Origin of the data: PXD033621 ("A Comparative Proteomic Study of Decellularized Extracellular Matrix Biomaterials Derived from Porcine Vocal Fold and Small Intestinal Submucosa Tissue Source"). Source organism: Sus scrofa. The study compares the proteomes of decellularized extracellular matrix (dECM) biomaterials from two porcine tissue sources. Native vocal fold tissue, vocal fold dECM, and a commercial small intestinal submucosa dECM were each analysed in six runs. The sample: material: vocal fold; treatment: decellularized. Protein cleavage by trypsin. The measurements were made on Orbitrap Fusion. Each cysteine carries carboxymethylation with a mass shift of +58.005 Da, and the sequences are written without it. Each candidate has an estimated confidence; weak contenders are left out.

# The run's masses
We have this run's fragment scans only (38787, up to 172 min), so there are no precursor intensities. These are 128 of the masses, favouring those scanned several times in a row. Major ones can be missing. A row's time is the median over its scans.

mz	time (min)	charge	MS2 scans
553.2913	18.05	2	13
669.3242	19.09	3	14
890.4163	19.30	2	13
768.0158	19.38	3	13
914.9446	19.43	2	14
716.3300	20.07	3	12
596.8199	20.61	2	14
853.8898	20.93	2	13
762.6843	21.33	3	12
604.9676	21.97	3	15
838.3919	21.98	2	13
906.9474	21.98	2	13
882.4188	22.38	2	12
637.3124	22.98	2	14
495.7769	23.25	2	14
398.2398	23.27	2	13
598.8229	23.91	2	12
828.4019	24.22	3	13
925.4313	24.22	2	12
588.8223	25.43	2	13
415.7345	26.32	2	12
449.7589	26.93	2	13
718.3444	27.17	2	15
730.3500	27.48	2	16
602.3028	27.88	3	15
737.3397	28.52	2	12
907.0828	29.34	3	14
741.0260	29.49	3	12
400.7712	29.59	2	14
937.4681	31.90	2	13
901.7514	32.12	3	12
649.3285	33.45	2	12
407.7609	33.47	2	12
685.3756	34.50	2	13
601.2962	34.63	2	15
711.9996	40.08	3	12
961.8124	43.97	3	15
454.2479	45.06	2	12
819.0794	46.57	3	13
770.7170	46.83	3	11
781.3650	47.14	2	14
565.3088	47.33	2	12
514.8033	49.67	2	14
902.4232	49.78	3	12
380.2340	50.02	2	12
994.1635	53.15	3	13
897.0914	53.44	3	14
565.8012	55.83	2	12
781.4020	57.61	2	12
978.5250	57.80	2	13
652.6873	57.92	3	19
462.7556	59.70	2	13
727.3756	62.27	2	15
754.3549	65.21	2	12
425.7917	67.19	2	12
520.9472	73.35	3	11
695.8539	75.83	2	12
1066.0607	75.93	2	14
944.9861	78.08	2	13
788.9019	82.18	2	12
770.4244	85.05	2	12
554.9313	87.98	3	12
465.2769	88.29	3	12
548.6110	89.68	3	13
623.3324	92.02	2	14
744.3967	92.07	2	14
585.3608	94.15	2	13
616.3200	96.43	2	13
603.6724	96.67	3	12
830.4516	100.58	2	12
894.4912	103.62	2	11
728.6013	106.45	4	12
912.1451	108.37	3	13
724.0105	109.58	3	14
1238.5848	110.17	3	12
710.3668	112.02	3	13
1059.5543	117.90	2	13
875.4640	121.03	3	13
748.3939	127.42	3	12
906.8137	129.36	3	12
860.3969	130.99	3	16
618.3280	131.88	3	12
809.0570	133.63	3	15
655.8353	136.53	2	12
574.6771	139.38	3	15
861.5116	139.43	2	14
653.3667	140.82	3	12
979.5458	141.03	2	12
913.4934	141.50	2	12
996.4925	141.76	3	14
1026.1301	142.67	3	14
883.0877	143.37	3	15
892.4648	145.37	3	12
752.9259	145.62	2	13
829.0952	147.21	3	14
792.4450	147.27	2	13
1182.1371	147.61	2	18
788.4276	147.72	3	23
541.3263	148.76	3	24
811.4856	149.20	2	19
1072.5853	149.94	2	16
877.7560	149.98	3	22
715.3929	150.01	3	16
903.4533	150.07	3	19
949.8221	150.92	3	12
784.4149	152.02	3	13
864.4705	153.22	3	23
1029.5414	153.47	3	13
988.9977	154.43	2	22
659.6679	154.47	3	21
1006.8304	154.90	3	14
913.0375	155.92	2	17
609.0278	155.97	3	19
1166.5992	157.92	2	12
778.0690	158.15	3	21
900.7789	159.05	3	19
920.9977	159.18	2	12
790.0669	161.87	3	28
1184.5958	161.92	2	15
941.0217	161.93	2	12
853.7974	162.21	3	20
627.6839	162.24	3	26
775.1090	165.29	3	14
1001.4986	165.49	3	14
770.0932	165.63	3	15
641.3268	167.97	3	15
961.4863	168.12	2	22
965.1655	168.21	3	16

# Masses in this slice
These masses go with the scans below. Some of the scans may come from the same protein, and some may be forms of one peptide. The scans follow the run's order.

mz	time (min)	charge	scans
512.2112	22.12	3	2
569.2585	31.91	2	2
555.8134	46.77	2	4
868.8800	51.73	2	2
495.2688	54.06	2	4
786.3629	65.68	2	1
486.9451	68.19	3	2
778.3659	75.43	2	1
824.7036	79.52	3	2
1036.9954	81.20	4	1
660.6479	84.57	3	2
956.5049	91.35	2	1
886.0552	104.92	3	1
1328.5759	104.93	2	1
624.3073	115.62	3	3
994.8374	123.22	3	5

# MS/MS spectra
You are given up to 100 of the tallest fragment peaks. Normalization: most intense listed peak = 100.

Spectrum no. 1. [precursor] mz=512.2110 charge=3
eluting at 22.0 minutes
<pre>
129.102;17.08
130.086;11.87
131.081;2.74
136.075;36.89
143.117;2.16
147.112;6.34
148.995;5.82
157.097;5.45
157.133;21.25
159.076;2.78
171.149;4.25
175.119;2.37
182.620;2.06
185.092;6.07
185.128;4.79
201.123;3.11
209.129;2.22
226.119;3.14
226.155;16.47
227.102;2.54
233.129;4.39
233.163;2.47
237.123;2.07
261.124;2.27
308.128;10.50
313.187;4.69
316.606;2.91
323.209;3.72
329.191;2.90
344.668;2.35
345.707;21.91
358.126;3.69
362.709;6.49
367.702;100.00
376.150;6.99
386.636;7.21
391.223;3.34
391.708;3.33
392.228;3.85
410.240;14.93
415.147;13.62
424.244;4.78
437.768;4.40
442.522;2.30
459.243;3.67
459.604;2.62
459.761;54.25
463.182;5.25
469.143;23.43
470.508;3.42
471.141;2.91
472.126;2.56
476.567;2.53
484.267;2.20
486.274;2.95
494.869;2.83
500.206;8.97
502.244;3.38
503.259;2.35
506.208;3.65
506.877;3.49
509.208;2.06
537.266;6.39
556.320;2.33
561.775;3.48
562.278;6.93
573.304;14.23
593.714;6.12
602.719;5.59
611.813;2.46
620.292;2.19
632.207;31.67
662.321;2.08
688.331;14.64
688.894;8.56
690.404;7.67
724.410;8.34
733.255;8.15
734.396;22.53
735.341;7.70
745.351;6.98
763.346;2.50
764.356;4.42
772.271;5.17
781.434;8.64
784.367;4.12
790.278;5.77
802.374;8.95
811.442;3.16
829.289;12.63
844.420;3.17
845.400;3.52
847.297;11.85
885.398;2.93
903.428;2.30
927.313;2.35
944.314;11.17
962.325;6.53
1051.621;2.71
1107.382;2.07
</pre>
Peak annotations: 147.112 [y1], 308.128 [y2], 469.143 [y3], 632.207 [y4], 316.606 [y4++], 733.255 [y5], 790.278 [y6], 847.297 [y7], 962.325 [y8], 226.155 [b2], 313.187 [b3], 157.097 [b3++], 410.240 [b4], 573.304 [b5], 688.331 [b6], 344.668 [b6++], 745.351 [b7], 802.374 [b8], 903.428 [b9], 129.102 [y1-H2O], 130.086 [y1-NH3], 358.126 [y5-H2O++], 772.271 [y6-H2O], 386.636 [y6-H2O++], 829.289 [y7-H2O], 415.147 [y7-H2O++], 944.314 [y8-H2O], 1107.382 [y9-H2O], 602.719 [y10-H2O++], 209.129 [b2-NH3], 392.228 [b4-H2O], 784.367 [b8-H2O], 506.208 [precursor-H2O+++], 131.081 [int(GT-CO)], 159.076 [int(GT)], 185.092 [int(PS)], 233.129 [int(PY-CO)], 261.124 [int(PY)], 376.150 [int(PYD)], 463.182 [int(SPYD)], 136.075 [Imm-Y]
Call: KPSPYDGGTYCCK
How sure: confident
Protein: Myosin-binding protein C, slow-type (MYBPC1, A0A4X1T308)

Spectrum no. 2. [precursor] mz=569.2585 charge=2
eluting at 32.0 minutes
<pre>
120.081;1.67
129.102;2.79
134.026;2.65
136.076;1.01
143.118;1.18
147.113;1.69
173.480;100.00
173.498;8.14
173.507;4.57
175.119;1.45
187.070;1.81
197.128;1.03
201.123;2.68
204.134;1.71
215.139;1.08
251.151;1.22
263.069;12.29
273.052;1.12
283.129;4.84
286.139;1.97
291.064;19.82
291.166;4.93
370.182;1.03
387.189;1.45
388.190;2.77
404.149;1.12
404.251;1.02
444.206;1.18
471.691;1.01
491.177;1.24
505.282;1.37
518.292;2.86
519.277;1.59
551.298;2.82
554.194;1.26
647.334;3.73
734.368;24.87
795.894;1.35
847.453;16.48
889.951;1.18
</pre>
Peak annotations: 147.113 [y1], 204.134 [y2], 291.166 [y3], 404.251 [y4], 518.292 [y5], 647.334 [y6], 734.368 [y7], 847.453 [y8], 291.064 [b2], 404.149 [b3], 491.177 [b4], 129.102 [y1-H2O], 273.052 [b2-H2O], 134.026 [a1], 263.069 [a2], 444.206 [int(ISEN)]
Call: CEISENISGK
How sure: confident
Protein: Myosin-binding protein C, slow-type (MYBPC1, A0A4X1T308)

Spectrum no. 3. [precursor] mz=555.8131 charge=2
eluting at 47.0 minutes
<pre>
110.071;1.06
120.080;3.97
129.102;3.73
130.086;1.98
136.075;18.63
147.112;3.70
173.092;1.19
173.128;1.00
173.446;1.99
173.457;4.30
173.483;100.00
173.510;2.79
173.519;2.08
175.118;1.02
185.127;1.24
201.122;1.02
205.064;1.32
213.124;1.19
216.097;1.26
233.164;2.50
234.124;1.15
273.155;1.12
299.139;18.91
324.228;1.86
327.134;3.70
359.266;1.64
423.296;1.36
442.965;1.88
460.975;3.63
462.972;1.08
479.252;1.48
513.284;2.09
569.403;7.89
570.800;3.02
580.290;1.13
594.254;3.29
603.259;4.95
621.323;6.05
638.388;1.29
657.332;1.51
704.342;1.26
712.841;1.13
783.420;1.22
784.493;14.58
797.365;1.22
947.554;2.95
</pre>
Peak annotations: 147.112 [y1], 359.266 [y3], 569.403 [y5], 784.493 [y7], 947.554 [y8], 327.134 [b2], 129.102 [y1-H2O], 130.086 [y1-NH3], 299.139 [a2], 324.228 [int(PIL)], 423.296 [int(PILV)], 136.075 [Imm-Y]
Call: YYSQPILVK
How sure: confident
Protein: Myosin-binding protein C, slow-type (MYBPC1, A0A4X1T308)

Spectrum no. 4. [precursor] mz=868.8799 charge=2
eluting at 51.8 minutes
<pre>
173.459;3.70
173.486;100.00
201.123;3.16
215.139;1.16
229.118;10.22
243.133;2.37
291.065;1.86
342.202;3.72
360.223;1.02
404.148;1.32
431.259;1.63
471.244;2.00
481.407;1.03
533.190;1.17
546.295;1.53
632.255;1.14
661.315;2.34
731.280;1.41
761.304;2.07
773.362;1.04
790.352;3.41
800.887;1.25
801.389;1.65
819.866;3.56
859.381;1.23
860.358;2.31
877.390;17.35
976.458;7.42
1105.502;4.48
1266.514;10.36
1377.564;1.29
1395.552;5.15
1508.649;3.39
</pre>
Peak annotations: 360.223 [y3], 431.259 [y4], 546.295 [y5], 661.315 [y6], 790.352 [y7], 877.390 [y8], 976.458 [y9], 1105.502 [y10], 1266.514 [y11], 1395.552 [y12], 1508.649 [y13], 229.118 [b2], 342.202 [b3], 471.244 [b4], 632.255 [b5], 761.304 [b6], 860.358 [b7], 859.381 [y8-H2O], 1377.564 [y12-H2O], 201.123 [a2], 215.139 [int(EL-CO)], 243.133 [int(EL)], 291.065 [int(EC)], 404.148 [int(LEC)], 533.190 [int(ELEC)]
Call: VELECEVSEDDANVK
How sure: confident
Protein: Myosin-binding protein C, slow-type (MYBPC1, A0A4X1T308)

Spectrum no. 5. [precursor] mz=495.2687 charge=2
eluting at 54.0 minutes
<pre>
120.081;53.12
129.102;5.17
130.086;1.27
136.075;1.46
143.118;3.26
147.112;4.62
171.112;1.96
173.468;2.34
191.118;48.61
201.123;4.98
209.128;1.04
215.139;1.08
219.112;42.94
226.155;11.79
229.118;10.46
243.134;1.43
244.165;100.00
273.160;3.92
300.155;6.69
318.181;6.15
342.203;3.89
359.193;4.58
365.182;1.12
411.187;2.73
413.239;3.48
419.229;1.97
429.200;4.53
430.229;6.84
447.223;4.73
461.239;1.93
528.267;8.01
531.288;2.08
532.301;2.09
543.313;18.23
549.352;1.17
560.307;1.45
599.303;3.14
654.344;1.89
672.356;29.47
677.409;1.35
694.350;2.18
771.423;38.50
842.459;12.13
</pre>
Peak annotations: 147.112 [y1], 244.165 [y2], 359.193 [y3], 430.229 [y4], 543.313 [y5], 672.356 [y6], 771.423 [y7], 842.459 [y8], 219.112 [b2], 318.181 [b3], 447.223 [b4], 560.307 [b5], 129.102 [y1-H2O], 130.086 [y1-NH3], 226.155 [y2-H2O], 654.344 [y6-H2O], 191.118 [a2], 419.229 [a4], 143.118 [int(AV-CO)], 171.112 [int(AV)], 201.123 [int(VE-CO)], 215.139 [int(EL-CO)], 229.118 [int(VE)], 243.134 [int(EL)], 300.155 [int(AVE)], 342.203 [int(VEL)], 413.239 [int(AVEL)], 429.200 [int(ELAD)], 120.081 [Imm-F]
Call: FAVELADPK
How sure: confident
Protein: Myosin-binding protein C, slow-type (MYBPC1, A0A4X1T308)

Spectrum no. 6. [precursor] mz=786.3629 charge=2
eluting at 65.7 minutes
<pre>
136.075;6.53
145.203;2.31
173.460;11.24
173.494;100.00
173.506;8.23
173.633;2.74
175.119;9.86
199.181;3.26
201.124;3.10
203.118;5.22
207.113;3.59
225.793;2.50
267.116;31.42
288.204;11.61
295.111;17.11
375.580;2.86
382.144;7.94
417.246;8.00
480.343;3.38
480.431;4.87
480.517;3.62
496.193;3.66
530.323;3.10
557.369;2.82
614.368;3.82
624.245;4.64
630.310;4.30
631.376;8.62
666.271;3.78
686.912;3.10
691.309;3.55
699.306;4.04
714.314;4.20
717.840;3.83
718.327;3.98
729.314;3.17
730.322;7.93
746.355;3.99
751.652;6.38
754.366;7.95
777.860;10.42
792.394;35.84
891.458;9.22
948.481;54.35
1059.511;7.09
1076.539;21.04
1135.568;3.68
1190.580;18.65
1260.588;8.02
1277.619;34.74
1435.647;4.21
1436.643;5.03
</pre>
Peak annotations: 175.119 [y1], 288.204 [y2], 417.246 [y3], 530.323 [y4], 631.376 [y5], 792.394 [y6], 891.458 [y7], 948.481 [y8], 1076.539 [y9], 1190.580 [y10], 1277.619 [y11], 295.111 [b2], 382.144 [b3], 624.245 [b5], 1059.511 [y9-NH3], 1260.588 [y11-NH3], 630.310 [y11-H2O++], 267.116 [a2], 754.366 [precursor-CH4SO++]
Call: M(ox)FSNQGVCTLEIR
How sure: confident
Protein: Myosin-binding protein C, slow-type (MYBPC1, A0A4X1T308)

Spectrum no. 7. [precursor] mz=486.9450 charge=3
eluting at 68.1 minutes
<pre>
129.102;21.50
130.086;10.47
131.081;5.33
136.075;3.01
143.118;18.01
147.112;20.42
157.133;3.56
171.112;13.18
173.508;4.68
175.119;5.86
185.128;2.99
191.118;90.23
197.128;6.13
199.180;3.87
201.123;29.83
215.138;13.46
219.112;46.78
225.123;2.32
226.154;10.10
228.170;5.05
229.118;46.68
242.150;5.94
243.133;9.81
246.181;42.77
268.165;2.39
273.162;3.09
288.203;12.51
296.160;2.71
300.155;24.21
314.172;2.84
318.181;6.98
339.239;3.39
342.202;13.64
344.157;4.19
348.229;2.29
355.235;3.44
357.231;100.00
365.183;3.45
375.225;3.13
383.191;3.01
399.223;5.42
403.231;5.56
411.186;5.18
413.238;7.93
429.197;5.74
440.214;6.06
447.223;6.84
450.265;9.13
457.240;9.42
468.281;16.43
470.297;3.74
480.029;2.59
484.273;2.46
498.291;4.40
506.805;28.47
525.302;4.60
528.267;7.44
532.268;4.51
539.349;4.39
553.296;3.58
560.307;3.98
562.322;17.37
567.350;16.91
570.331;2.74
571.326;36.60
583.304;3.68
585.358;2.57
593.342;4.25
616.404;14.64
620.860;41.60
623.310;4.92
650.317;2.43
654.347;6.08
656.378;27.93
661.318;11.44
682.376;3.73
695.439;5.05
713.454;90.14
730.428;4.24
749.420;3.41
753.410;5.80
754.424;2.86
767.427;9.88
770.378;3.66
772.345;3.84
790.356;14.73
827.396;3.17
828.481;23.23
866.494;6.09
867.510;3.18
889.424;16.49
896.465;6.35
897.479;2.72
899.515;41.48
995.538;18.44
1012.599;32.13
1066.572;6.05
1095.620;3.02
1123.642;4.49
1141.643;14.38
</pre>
Against scan 5, the neutral mass is about 469.29 Da heavier. Shared peaks include scan 5's b2, b3, b4, b5 and y1. Moved by the same mass: that scan's y2 to 713.454 (y6 here), y3 to 828.481 (y7 here), y4 to 899.515 (y8 here), y5 to 1012.599 (y9 here), y6 to 1141.643 (y10 here).
Peak annotations: 147.112 [y1], 246.181 [y2], 375.225 [y3], 616.404 [y5], 713.454 [y6], 357.231 [y6++], 828.481 [y7], 899.515 [y8], 450.265 [y8++], 1012.599 [y9], 506.805 [y9++], 1141.643 [y10], 571.326 [y10++], 620.860 [y11++], 656.378 [y12++], 219.112 [b2], 318.181 [b3], 447.223 [b4], 560.307 [b5], 129.102 [y1-H2O], 130.086 [y1-NH3], 228.170 [y2-H2O], 470.297 [y4-H2O], 695.439 [y6-H2O], 348.229 [y6-H2O++], 498.291 [y9-NH3++], 1123.642 [y10-H2O], 562.322 [y10-H2O++], 191.118 [a2], 143.118 [int(AV-CO)], 157.133 [int(LA-CO)], 171.112 [int(AV)], 185.128 [int(LA)], 201.123 [int(VE-CO)], 215.138 [int(EL-CO)], 225.123 [int(EL-H2O)], 226.154 [int(PK)], 229.118 [int(VE)], 243.133 [int(EL)], 296.160 [int(ELA-H2O)], 300.155 [int(AVE)], 314.172 [int(ELA)], 339.239 [int(PKL)], 342.202 [int(VEL)], 413.238 [int(AVEL)], 429.197 [int(ELAD)], 468.281 [int(PKLE)], 567.350 [int(PKLEV)]
Call: FAVELADPKLEVK
How sure: confident
Protein: Myosin-binding protein C, slow-type (MYBPC1, A0A4X1T308)

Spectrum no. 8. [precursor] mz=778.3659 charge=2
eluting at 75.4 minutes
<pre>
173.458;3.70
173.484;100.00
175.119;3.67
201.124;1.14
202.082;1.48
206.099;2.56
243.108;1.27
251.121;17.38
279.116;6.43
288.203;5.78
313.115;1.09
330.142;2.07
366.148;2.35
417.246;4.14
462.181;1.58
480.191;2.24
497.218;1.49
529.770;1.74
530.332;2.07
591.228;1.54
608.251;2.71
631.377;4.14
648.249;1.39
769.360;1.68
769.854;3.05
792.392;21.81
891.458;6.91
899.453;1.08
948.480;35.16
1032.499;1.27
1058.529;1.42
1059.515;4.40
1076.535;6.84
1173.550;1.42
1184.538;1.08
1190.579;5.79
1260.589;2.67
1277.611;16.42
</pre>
Compared with scan 6, the neutral mass is about 15.99 Da lighter. Recurring here: that scan's y4, y5, y6, y7, y8, y9, y10 and y11. Shifted by that mass: scan 6's b2 to 279.116, b3 to 366.148, b5 to 608.251.
Peak annotations: 175.119 [y1], 288.203 [y2], 417.246 [y3], 530.332 [y4], 631.377 [y5], 792.392 [y6], 891.458 [y7], 948.480 [y8], 1076.535 [y9], 1190.579 [y10], 1277.611 [y11], 279.116 [b2], 366.148 [b3], 480.191 [b4], 608.251 [b5], 1058.529 [y9-H2O], 1059.515 [y9-NH3], 529.770 [y9-H2O++], 1173.550 [y10-NH3], 1260.589 [y11-NH3], 462.181 [b4-H2O], 591.228 [b5-NH3], 648.249 [b6-NH3], 251.121 [a2], 769.360 [precursor-H2O++], 769.854 [precursor-NH3++], 202.082 [int(SN)], 243.108 [int(NQ)], 330.142 [int(SNQ)]
Call: MFSNQGVCTLEIR
How sure: confident
Protein: Myosin-binding protein C, slow-type (MYBPC1, A0A4X1T308)

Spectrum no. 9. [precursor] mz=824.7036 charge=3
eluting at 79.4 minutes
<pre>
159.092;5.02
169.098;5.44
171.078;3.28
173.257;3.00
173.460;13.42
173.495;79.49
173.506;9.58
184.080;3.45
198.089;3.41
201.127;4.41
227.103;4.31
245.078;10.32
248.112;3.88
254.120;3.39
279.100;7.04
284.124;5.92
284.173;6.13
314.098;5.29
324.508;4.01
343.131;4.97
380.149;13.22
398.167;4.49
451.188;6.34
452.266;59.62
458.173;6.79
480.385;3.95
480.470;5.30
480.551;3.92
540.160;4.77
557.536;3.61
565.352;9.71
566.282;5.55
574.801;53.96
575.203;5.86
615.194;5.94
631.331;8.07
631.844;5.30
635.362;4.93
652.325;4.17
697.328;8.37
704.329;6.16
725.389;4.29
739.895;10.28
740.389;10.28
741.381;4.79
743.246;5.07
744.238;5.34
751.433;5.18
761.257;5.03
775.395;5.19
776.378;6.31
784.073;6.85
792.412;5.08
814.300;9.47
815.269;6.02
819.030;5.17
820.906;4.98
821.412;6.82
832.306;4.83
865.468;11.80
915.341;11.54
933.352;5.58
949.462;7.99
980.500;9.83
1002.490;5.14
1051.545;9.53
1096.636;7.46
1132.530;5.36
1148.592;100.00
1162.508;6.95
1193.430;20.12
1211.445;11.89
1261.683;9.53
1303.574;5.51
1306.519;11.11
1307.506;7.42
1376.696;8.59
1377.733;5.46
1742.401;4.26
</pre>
Peak annotations: 284.173 [y2], 452.266 [y4], 565.352 [y5], 751.433 [y6], 865.468 [y7], 980.500 [y8], 1051.545 [y9], 1148.592 [y10], 574.801 [y10++], 1261.683 [y11], 631.331 [y11++], 1376.696 [y12], 820.906 [y14++], 949.462 [y17++], 575.203 [b5], 761.257 [b7], 832.306 [b8], 933.352 [b9], 1211.445 [b11], 566.282 [y10-NH3++], 198.089 [b2-H2O], 314.098 [b3-NH3], 615.194 [b6-NH3], 743.246 [b7-H2O], 744.238 [b7-NH3], 814.300 [b8-H2O], 815.269 [b8-NH3], 915.341 [b9-H2O], 1193.430 [b11-H2O], 1306.519 [b12-H2O], 1307.506 [b12-NH3], 819.030 [precursor-NH3+++], 169.098 [int(PA)], 245.078 [int(DE)], 279.100 [int(YD)], 284.124 [int(PAD)], 380.149 [int(TYD)], 398.167 [int(PADN)], 451.188 [int(ATYD)], 159.092 [Imm-W], 821.412 [y14++ iso1]
Call: QSDEN(deam)GEATYDLPADNWLPAHK
How sure: confident
Protein: Myosin-binding protein C, slow-type (MYBPC1, A0A4X1T308)

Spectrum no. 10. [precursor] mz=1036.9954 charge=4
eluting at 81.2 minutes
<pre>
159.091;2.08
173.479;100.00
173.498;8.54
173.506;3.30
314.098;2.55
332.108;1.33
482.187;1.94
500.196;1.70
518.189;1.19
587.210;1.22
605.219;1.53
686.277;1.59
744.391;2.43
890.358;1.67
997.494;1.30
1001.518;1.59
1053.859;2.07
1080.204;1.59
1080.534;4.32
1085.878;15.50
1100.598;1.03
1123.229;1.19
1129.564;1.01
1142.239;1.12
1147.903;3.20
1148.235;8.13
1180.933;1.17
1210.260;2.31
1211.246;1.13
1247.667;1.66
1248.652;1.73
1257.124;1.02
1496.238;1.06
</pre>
Peak annotations: 744.391 [y7], 1001.518 [y9], 1100.598 [y10], 1247.667 [y11], 997.494 [y27+++], 1085.878 [y30+++], 1147.903 [y32+++], 1180.933 [y33+++], 332.108 [b3], 518.189 [b4], 605.219 [b5], 890.358 [b8], 314.098 [b3-H2O], 587.210 [b5-H2O], 686.277 [b6-H2O], 159.091 [Imm-W], 1148.235 [y32+++ iso1]
Call: DSEWSVGEPPAGEEQDKQNANSQLSTLFVEKPQSGEVK
How sure: probable
Protein: Myosin-binding protein C, slow-type (MYBPC1, A0A4X1T308)

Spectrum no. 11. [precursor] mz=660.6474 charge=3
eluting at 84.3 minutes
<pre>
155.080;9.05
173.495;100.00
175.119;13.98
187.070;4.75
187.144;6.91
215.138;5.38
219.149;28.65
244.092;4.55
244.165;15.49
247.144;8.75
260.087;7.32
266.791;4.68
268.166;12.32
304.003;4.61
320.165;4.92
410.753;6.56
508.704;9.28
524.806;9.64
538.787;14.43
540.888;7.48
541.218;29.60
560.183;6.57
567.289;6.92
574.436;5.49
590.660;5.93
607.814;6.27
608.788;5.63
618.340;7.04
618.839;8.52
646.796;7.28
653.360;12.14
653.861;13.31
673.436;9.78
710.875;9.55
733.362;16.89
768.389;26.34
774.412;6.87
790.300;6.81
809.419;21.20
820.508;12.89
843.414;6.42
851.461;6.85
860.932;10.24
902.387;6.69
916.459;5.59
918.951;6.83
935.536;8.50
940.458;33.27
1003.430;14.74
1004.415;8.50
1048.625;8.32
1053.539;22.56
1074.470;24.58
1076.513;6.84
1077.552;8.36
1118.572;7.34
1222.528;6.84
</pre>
Peak annotations: 175.119 [y1], 673.436 [y6], 820.508 [y7], 410.753 [y7++], 935.536 [y8], 1048.625 [y9], 524.806 [y9++], 653.360 [y12++], 710.875 [y13++], 768.389 [y14++], 860.932 [y16++], 260.087 [b3], 653.861 [y12++ iso1]
Call: SGDGQDDAGELDFSGLLKR
How sure: confident
Protein: Myosin-binding protein C, slow-type (MYBPC1, A0A4X1T308)
Looks chimeric with: GPILMELQTYR, charge 2, m/z 660.85; its peaks: 155.080 [b2], 268.166 [b3], 567.289 [y4], 809.419 [y6], 940.458 [y7], 1053.539 [y8]

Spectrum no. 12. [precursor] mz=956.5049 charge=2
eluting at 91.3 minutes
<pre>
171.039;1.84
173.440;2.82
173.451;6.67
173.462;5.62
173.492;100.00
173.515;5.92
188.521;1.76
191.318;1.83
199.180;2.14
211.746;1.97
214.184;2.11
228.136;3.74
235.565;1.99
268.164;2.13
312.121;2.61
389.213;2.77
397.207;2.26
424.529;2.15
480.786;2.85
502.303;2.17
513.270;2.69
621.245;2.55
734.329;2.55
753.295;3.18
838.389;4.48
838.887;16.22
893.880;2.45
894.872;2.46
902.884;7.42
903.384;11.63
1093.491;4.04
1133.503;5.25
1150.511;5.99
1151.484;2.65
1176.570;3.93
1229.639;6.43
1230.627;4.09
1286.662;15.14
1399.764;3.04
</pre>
Peak annotations: 389.213 [y4], 502.303 [y5], 1229.639 [y12], 1286.662 [y13], 1399.764 [y14], 228.136 [b2], 513.270 [b5]
Call: INLDGLGPDN(deam)TVTVIAGNK
How sure: likely
Protein: Myosin-binding protein C, slow-type (MYBPC1, A0A4X1T308), if the peptide is right

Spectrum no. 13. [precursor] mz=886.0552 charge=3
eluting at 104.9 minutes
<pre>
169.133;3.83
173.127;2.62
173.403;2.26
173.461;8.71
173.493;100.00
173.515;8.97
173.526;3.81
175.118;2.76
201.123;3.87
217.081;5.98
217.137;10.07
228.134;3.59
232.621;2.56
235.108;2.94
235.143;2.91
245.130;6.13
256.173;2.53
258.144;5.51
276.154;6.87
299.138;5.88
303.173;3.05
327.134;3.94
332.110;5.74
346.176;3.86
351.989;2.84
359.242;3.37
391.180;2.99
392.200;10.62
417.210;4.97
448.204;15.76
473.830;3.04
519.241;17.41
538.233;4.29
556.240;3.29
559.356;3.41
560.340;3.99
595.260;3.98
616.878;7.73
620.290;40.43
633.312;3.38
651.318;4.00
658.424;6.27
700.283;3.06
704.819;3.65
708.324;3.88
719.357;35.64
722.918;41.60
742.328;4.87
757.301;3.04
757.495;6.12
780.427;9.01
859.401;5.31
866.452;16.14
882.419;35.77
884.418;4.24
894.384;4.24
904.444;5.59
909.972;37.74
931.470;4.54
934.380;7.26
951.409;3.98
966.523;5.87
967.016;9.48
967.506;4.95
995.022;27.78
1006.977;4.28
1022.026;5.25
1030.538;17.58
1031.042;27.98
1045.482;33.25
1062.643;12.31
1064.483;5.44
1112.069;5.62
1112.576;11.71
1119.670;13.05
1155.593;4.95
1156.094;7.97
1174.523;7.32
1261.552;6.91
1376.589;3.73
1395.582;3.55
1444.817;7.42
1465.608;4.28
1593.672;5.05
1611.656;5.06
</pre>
Peak annotations: 276.154 [y2], 391.180 [y3], 448.204 [y4], 519.241 [y5], 620.290 [y6], 719.357 [y7], 882.419 [y8], 1045.482 [y9], 1174.523 [y10], 1261.552 [y11], 1376.589 [y12], 245.130 [b2], 392.200 [b3], 894.384 [b7], 951.409 [b8], 1064.483 [b9], 1395.582 [b12], 1611.656 [b14], 258.144 [y2-H2O], 934.380 [b8-NH3], 1465.608 [b13-NH3], 1593.672 [b14-H2O], 217.137 [a2], 332.110 [int(TDD)]
Call: IMFINNCGLTDDSEYYVTAGDEK
How sure: confident
Protein: Myosin-binding protein C, slow-type (MYBPC1, A0A4X1T308)
Looks chimeric with: ISFSYAGLSGDDPDLGPAHVVTVIAR, charge 3, m/z 886.46; its peaks: 175.118 [y1], 201.123 [b2], 359.242 [y3], 559.356 [y5], 658.424 [y6], 757.495 [y7], 1062.643 [y10], 1444.817 [y14]

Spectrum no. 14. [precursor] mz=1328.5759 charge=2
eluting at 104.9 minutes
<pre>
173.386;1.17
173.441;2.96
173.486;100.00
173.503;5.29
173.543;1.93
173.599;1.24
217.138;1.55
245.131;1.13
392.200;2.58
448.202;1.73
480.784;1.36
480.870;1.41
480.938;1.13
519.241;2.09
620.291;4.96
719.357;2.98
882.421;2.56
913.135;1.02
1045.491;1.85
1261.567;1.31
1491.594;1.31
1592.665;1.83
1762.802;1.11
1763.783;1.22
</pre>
The same neutral mass as scan 13, at another charge and at about the same time. Recurring here: scan 13's b3, y4, y5, y6, y7, y8, y9 and y11.
Peak annotations: 448.202 [y4], 519.241 [y5], 620.291 [y6], 719.357 [y7], 882.421 [y8], 1045.491 [y9], 1261.567 [y11], 1491.594 [y13], 1592.665 [y14], 245.131 [b2], 392.200 [b3], 217.138 [a2]
Call: IMFINNCGLTDDSEYYVTAGDEK
How sure: confident
Protein: Myosin-binding protein C, slow-type (MYBPC1, A0A4X1T308)

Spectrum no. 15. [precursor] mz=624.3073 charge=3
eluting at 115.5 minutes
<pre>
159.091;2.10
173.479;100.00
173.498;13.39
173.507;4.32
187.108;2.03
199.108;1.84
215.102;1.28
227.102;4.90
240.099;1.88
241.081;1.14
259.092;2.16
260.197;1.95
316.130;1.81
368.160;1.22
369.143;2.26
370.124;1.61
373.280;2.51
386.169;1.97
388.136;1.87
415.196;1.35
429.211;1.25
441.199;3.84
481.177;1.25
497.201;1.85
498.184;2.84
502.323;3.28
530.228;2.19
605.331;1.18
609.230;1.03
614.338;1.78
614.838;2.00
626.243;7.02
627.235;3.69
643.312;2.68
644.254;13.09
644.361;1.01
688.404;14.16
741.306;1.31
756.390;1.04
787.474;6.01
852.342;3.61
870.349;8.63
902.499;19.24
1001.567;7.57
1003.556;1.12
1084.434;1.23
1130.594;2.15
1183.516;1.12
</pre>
Peak annotations: 260.197 [y2], 373.280 [y3], 502.323 [y4], 688.404 [y5], 787.474 [y6], 902.499 [y7], 1001.567 [y8], 614.338 [y10++], 386.169 [b3], 644.254 [b5], 741.306 [b6], 870.349 [b7], 1084.434 [b9], 1183.516 [b10], 605.331 [y10-H2O++], 240.099 [b2-NH3], 368.160 [b3-H2O], 369.143 [b3-NH3], 497.201 [b4-H2O], 498.184 [b4-NH3], 626.243 [b5-H2O], 852.342 [b7-H2O], 187.108 [int(VD-CO)], 199.108 [int(EP-CO)], 215.102 [int(VD)], 227.102 [int(EP)], 241.081 [int(EE-H2O)], 259.092 [int(EE)], 316.130 [int(WE)], 370.124 [int(EEE-H2O)], 388.136 [int(EEE)], 415.196 [int(VWE)], 429.211 [int(WEL)], 441.199 [int(PEVD)], 530.228 [int(DVWE)], 159.091 [Imm-W], 614.838 [y10++ iso1]
Call: QQEEEPEVDVWELLK
How sure: confident
Protein: Myosin-binding protein C, slow-type (MYBPC1, A0A4X1T308)

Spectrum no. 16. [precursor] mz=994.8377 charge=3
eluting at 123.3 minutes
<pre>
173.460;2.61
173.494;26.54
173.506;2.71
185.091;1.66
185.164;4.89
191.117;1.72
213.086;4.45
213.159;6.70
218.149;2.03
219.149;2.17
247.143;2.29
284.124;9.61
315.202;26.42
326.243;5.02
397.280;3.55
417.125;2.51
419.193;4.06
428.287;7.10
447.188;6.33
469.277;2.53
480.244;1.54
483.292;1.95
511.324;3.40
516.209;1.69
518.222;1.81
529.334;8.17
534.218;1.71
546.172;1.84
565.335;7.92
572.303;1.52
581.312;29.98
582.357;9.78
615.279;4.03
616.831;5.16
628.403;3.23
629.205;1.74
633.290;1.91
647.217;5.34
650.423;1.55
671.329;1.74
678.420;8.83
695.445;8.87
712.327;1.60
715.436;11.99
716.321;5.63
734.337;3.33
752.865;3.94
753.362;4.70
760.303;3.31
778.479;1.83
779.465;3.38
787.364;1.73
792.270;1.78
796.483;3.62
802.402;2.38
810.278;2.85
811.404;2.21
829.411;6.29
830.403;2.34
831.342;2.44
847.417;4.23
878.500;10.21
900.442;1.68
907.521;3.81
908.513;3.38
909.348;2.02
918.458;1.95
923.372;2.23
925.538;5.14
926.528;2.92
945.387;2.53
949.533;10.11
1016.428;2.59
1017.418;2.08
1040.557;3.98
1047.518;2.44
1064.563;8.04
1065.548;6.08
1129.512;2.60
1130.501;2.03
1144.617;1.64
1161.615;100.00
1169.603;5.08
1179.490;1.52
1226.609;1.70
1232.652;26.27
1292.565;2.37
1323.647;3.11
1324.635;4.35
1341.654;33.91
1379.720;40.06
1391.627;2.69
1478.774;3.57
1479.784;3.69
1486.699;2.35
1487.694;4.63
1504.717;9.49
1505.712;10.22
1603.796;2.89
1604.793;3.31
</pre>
Peak annotations: 218.149 [y2], 315.202 [y3], 428.287 [y4], 529.334 [y5], 628.403 [y6], 715.436 [y7], 878.500 [y8], 949.533 [y9], 1064.563 [y10], 1161.615 [y11], 581.312 [y11++], 1232.652 [y12], 616.831 [y12++], 1379.720 [y13], 213.159 [b2], 326.243 [b3], 397.280 [b4], 511.324 [b5], 582.357 [b6], 695.445 [b7], 925.538 [b9], 1040.557 [b10], 1169.603 [b11], 1341.654 [b13], 1504.717 [b14], 1603.796 [b15], 572.303 [y11-H2O++], 565.335 [b6-NH3], 678.420 [b7-NH3], 778.479 [b8-H2O], 779.465 [b8-NH3], 907.521 [b9-H2O], 908.513 [b9-NH3], 1323.647 [b13-H2O], 1324.635 [b13-NH3], 1486.699 [b14-H2O], 1487.694 [b14-NH3], 185.164 [a2], 185.091 [int(PD-CO)], 213.086 [int(PD)], 219.149 [int(VF-CO)], 247.143 [int(VF)], 284.124 [int(APD)], 417.125 [int(DEGD)], 447.188 [int(PDAY)], 534.218 [int(PDAYS)], 633.290 [int(PDAYSV)], 1505.712 [b14 iso1], 1604.793 [b15 iso1]
Call: LVIANALTEDEGDYVFAPDAYSVTLPAK
How sure: confident
Protein: Myosin-binding protein C, slow-type (MYBPC1, A0A4X1T308)

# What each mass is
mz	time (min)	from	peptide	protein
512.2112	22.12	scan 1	KPSPYDGGTYCCK	MYBPC1
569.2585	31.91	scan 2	CEISENISGK	MYBPC1
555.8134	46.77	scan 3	YYSQPILVK	MYBPC1
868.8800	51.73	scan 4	VELECEVSEDDANVK	MYBPC1
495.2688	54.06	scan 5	FAVELADPK	MYBPC1
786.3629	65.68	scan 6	M(ox)FSNQGVCTLEIR	MYBPC1
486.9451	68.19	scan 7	FAVELADPKLEVK	MYBPC1
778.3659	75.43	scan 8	MFSNQGVCTLEIR	MYBPC1
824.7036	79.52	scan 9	QSDEN(deam)GEATYDLPADNWLPAHK	MYBPC1
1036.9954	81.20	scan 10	DSEWSVGEPPAGEEQDKQNANSQLSTLFVEKPQSGEVK	MYBPC1
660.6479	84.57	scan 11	SGDGQDDAGELDFSGLLKR	MYBPC1
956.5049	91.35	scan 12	INLDGLGPDN(deam)TVTVIAGNK (uncertain)	MYBPC1, if the peptide is right
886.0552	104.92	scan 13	IMFINNCGLTDDSEYYVTAGDEK	MYBPC1
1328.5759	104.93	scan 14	IMFINNCGLTDDSEYYVTAGDEK	MYBPC1
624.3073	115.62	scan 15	QQEEEPEVDVWELLK	MYBPC1
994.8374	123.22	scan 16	LVIANALTEDEGDYVFAPDAYSVTLPAK	MYBPC1

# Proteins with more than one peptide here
- Scans 1, 2, 3, 4, 5, 6, 7, 8, 9, 10, 11, 13, 14, 15 and 16: 13 peptides of Myosin-binding protein C, slow-type (MYBPC1, A0A4X1T308). These scans cover residues 108-145, 253-271, 276-290, 347-359, 383-405, 434-448, 529-538, 563-590, 841-862, 898-906 and 1170-1195 of its 1233 residues. Scan 12 may belong here too.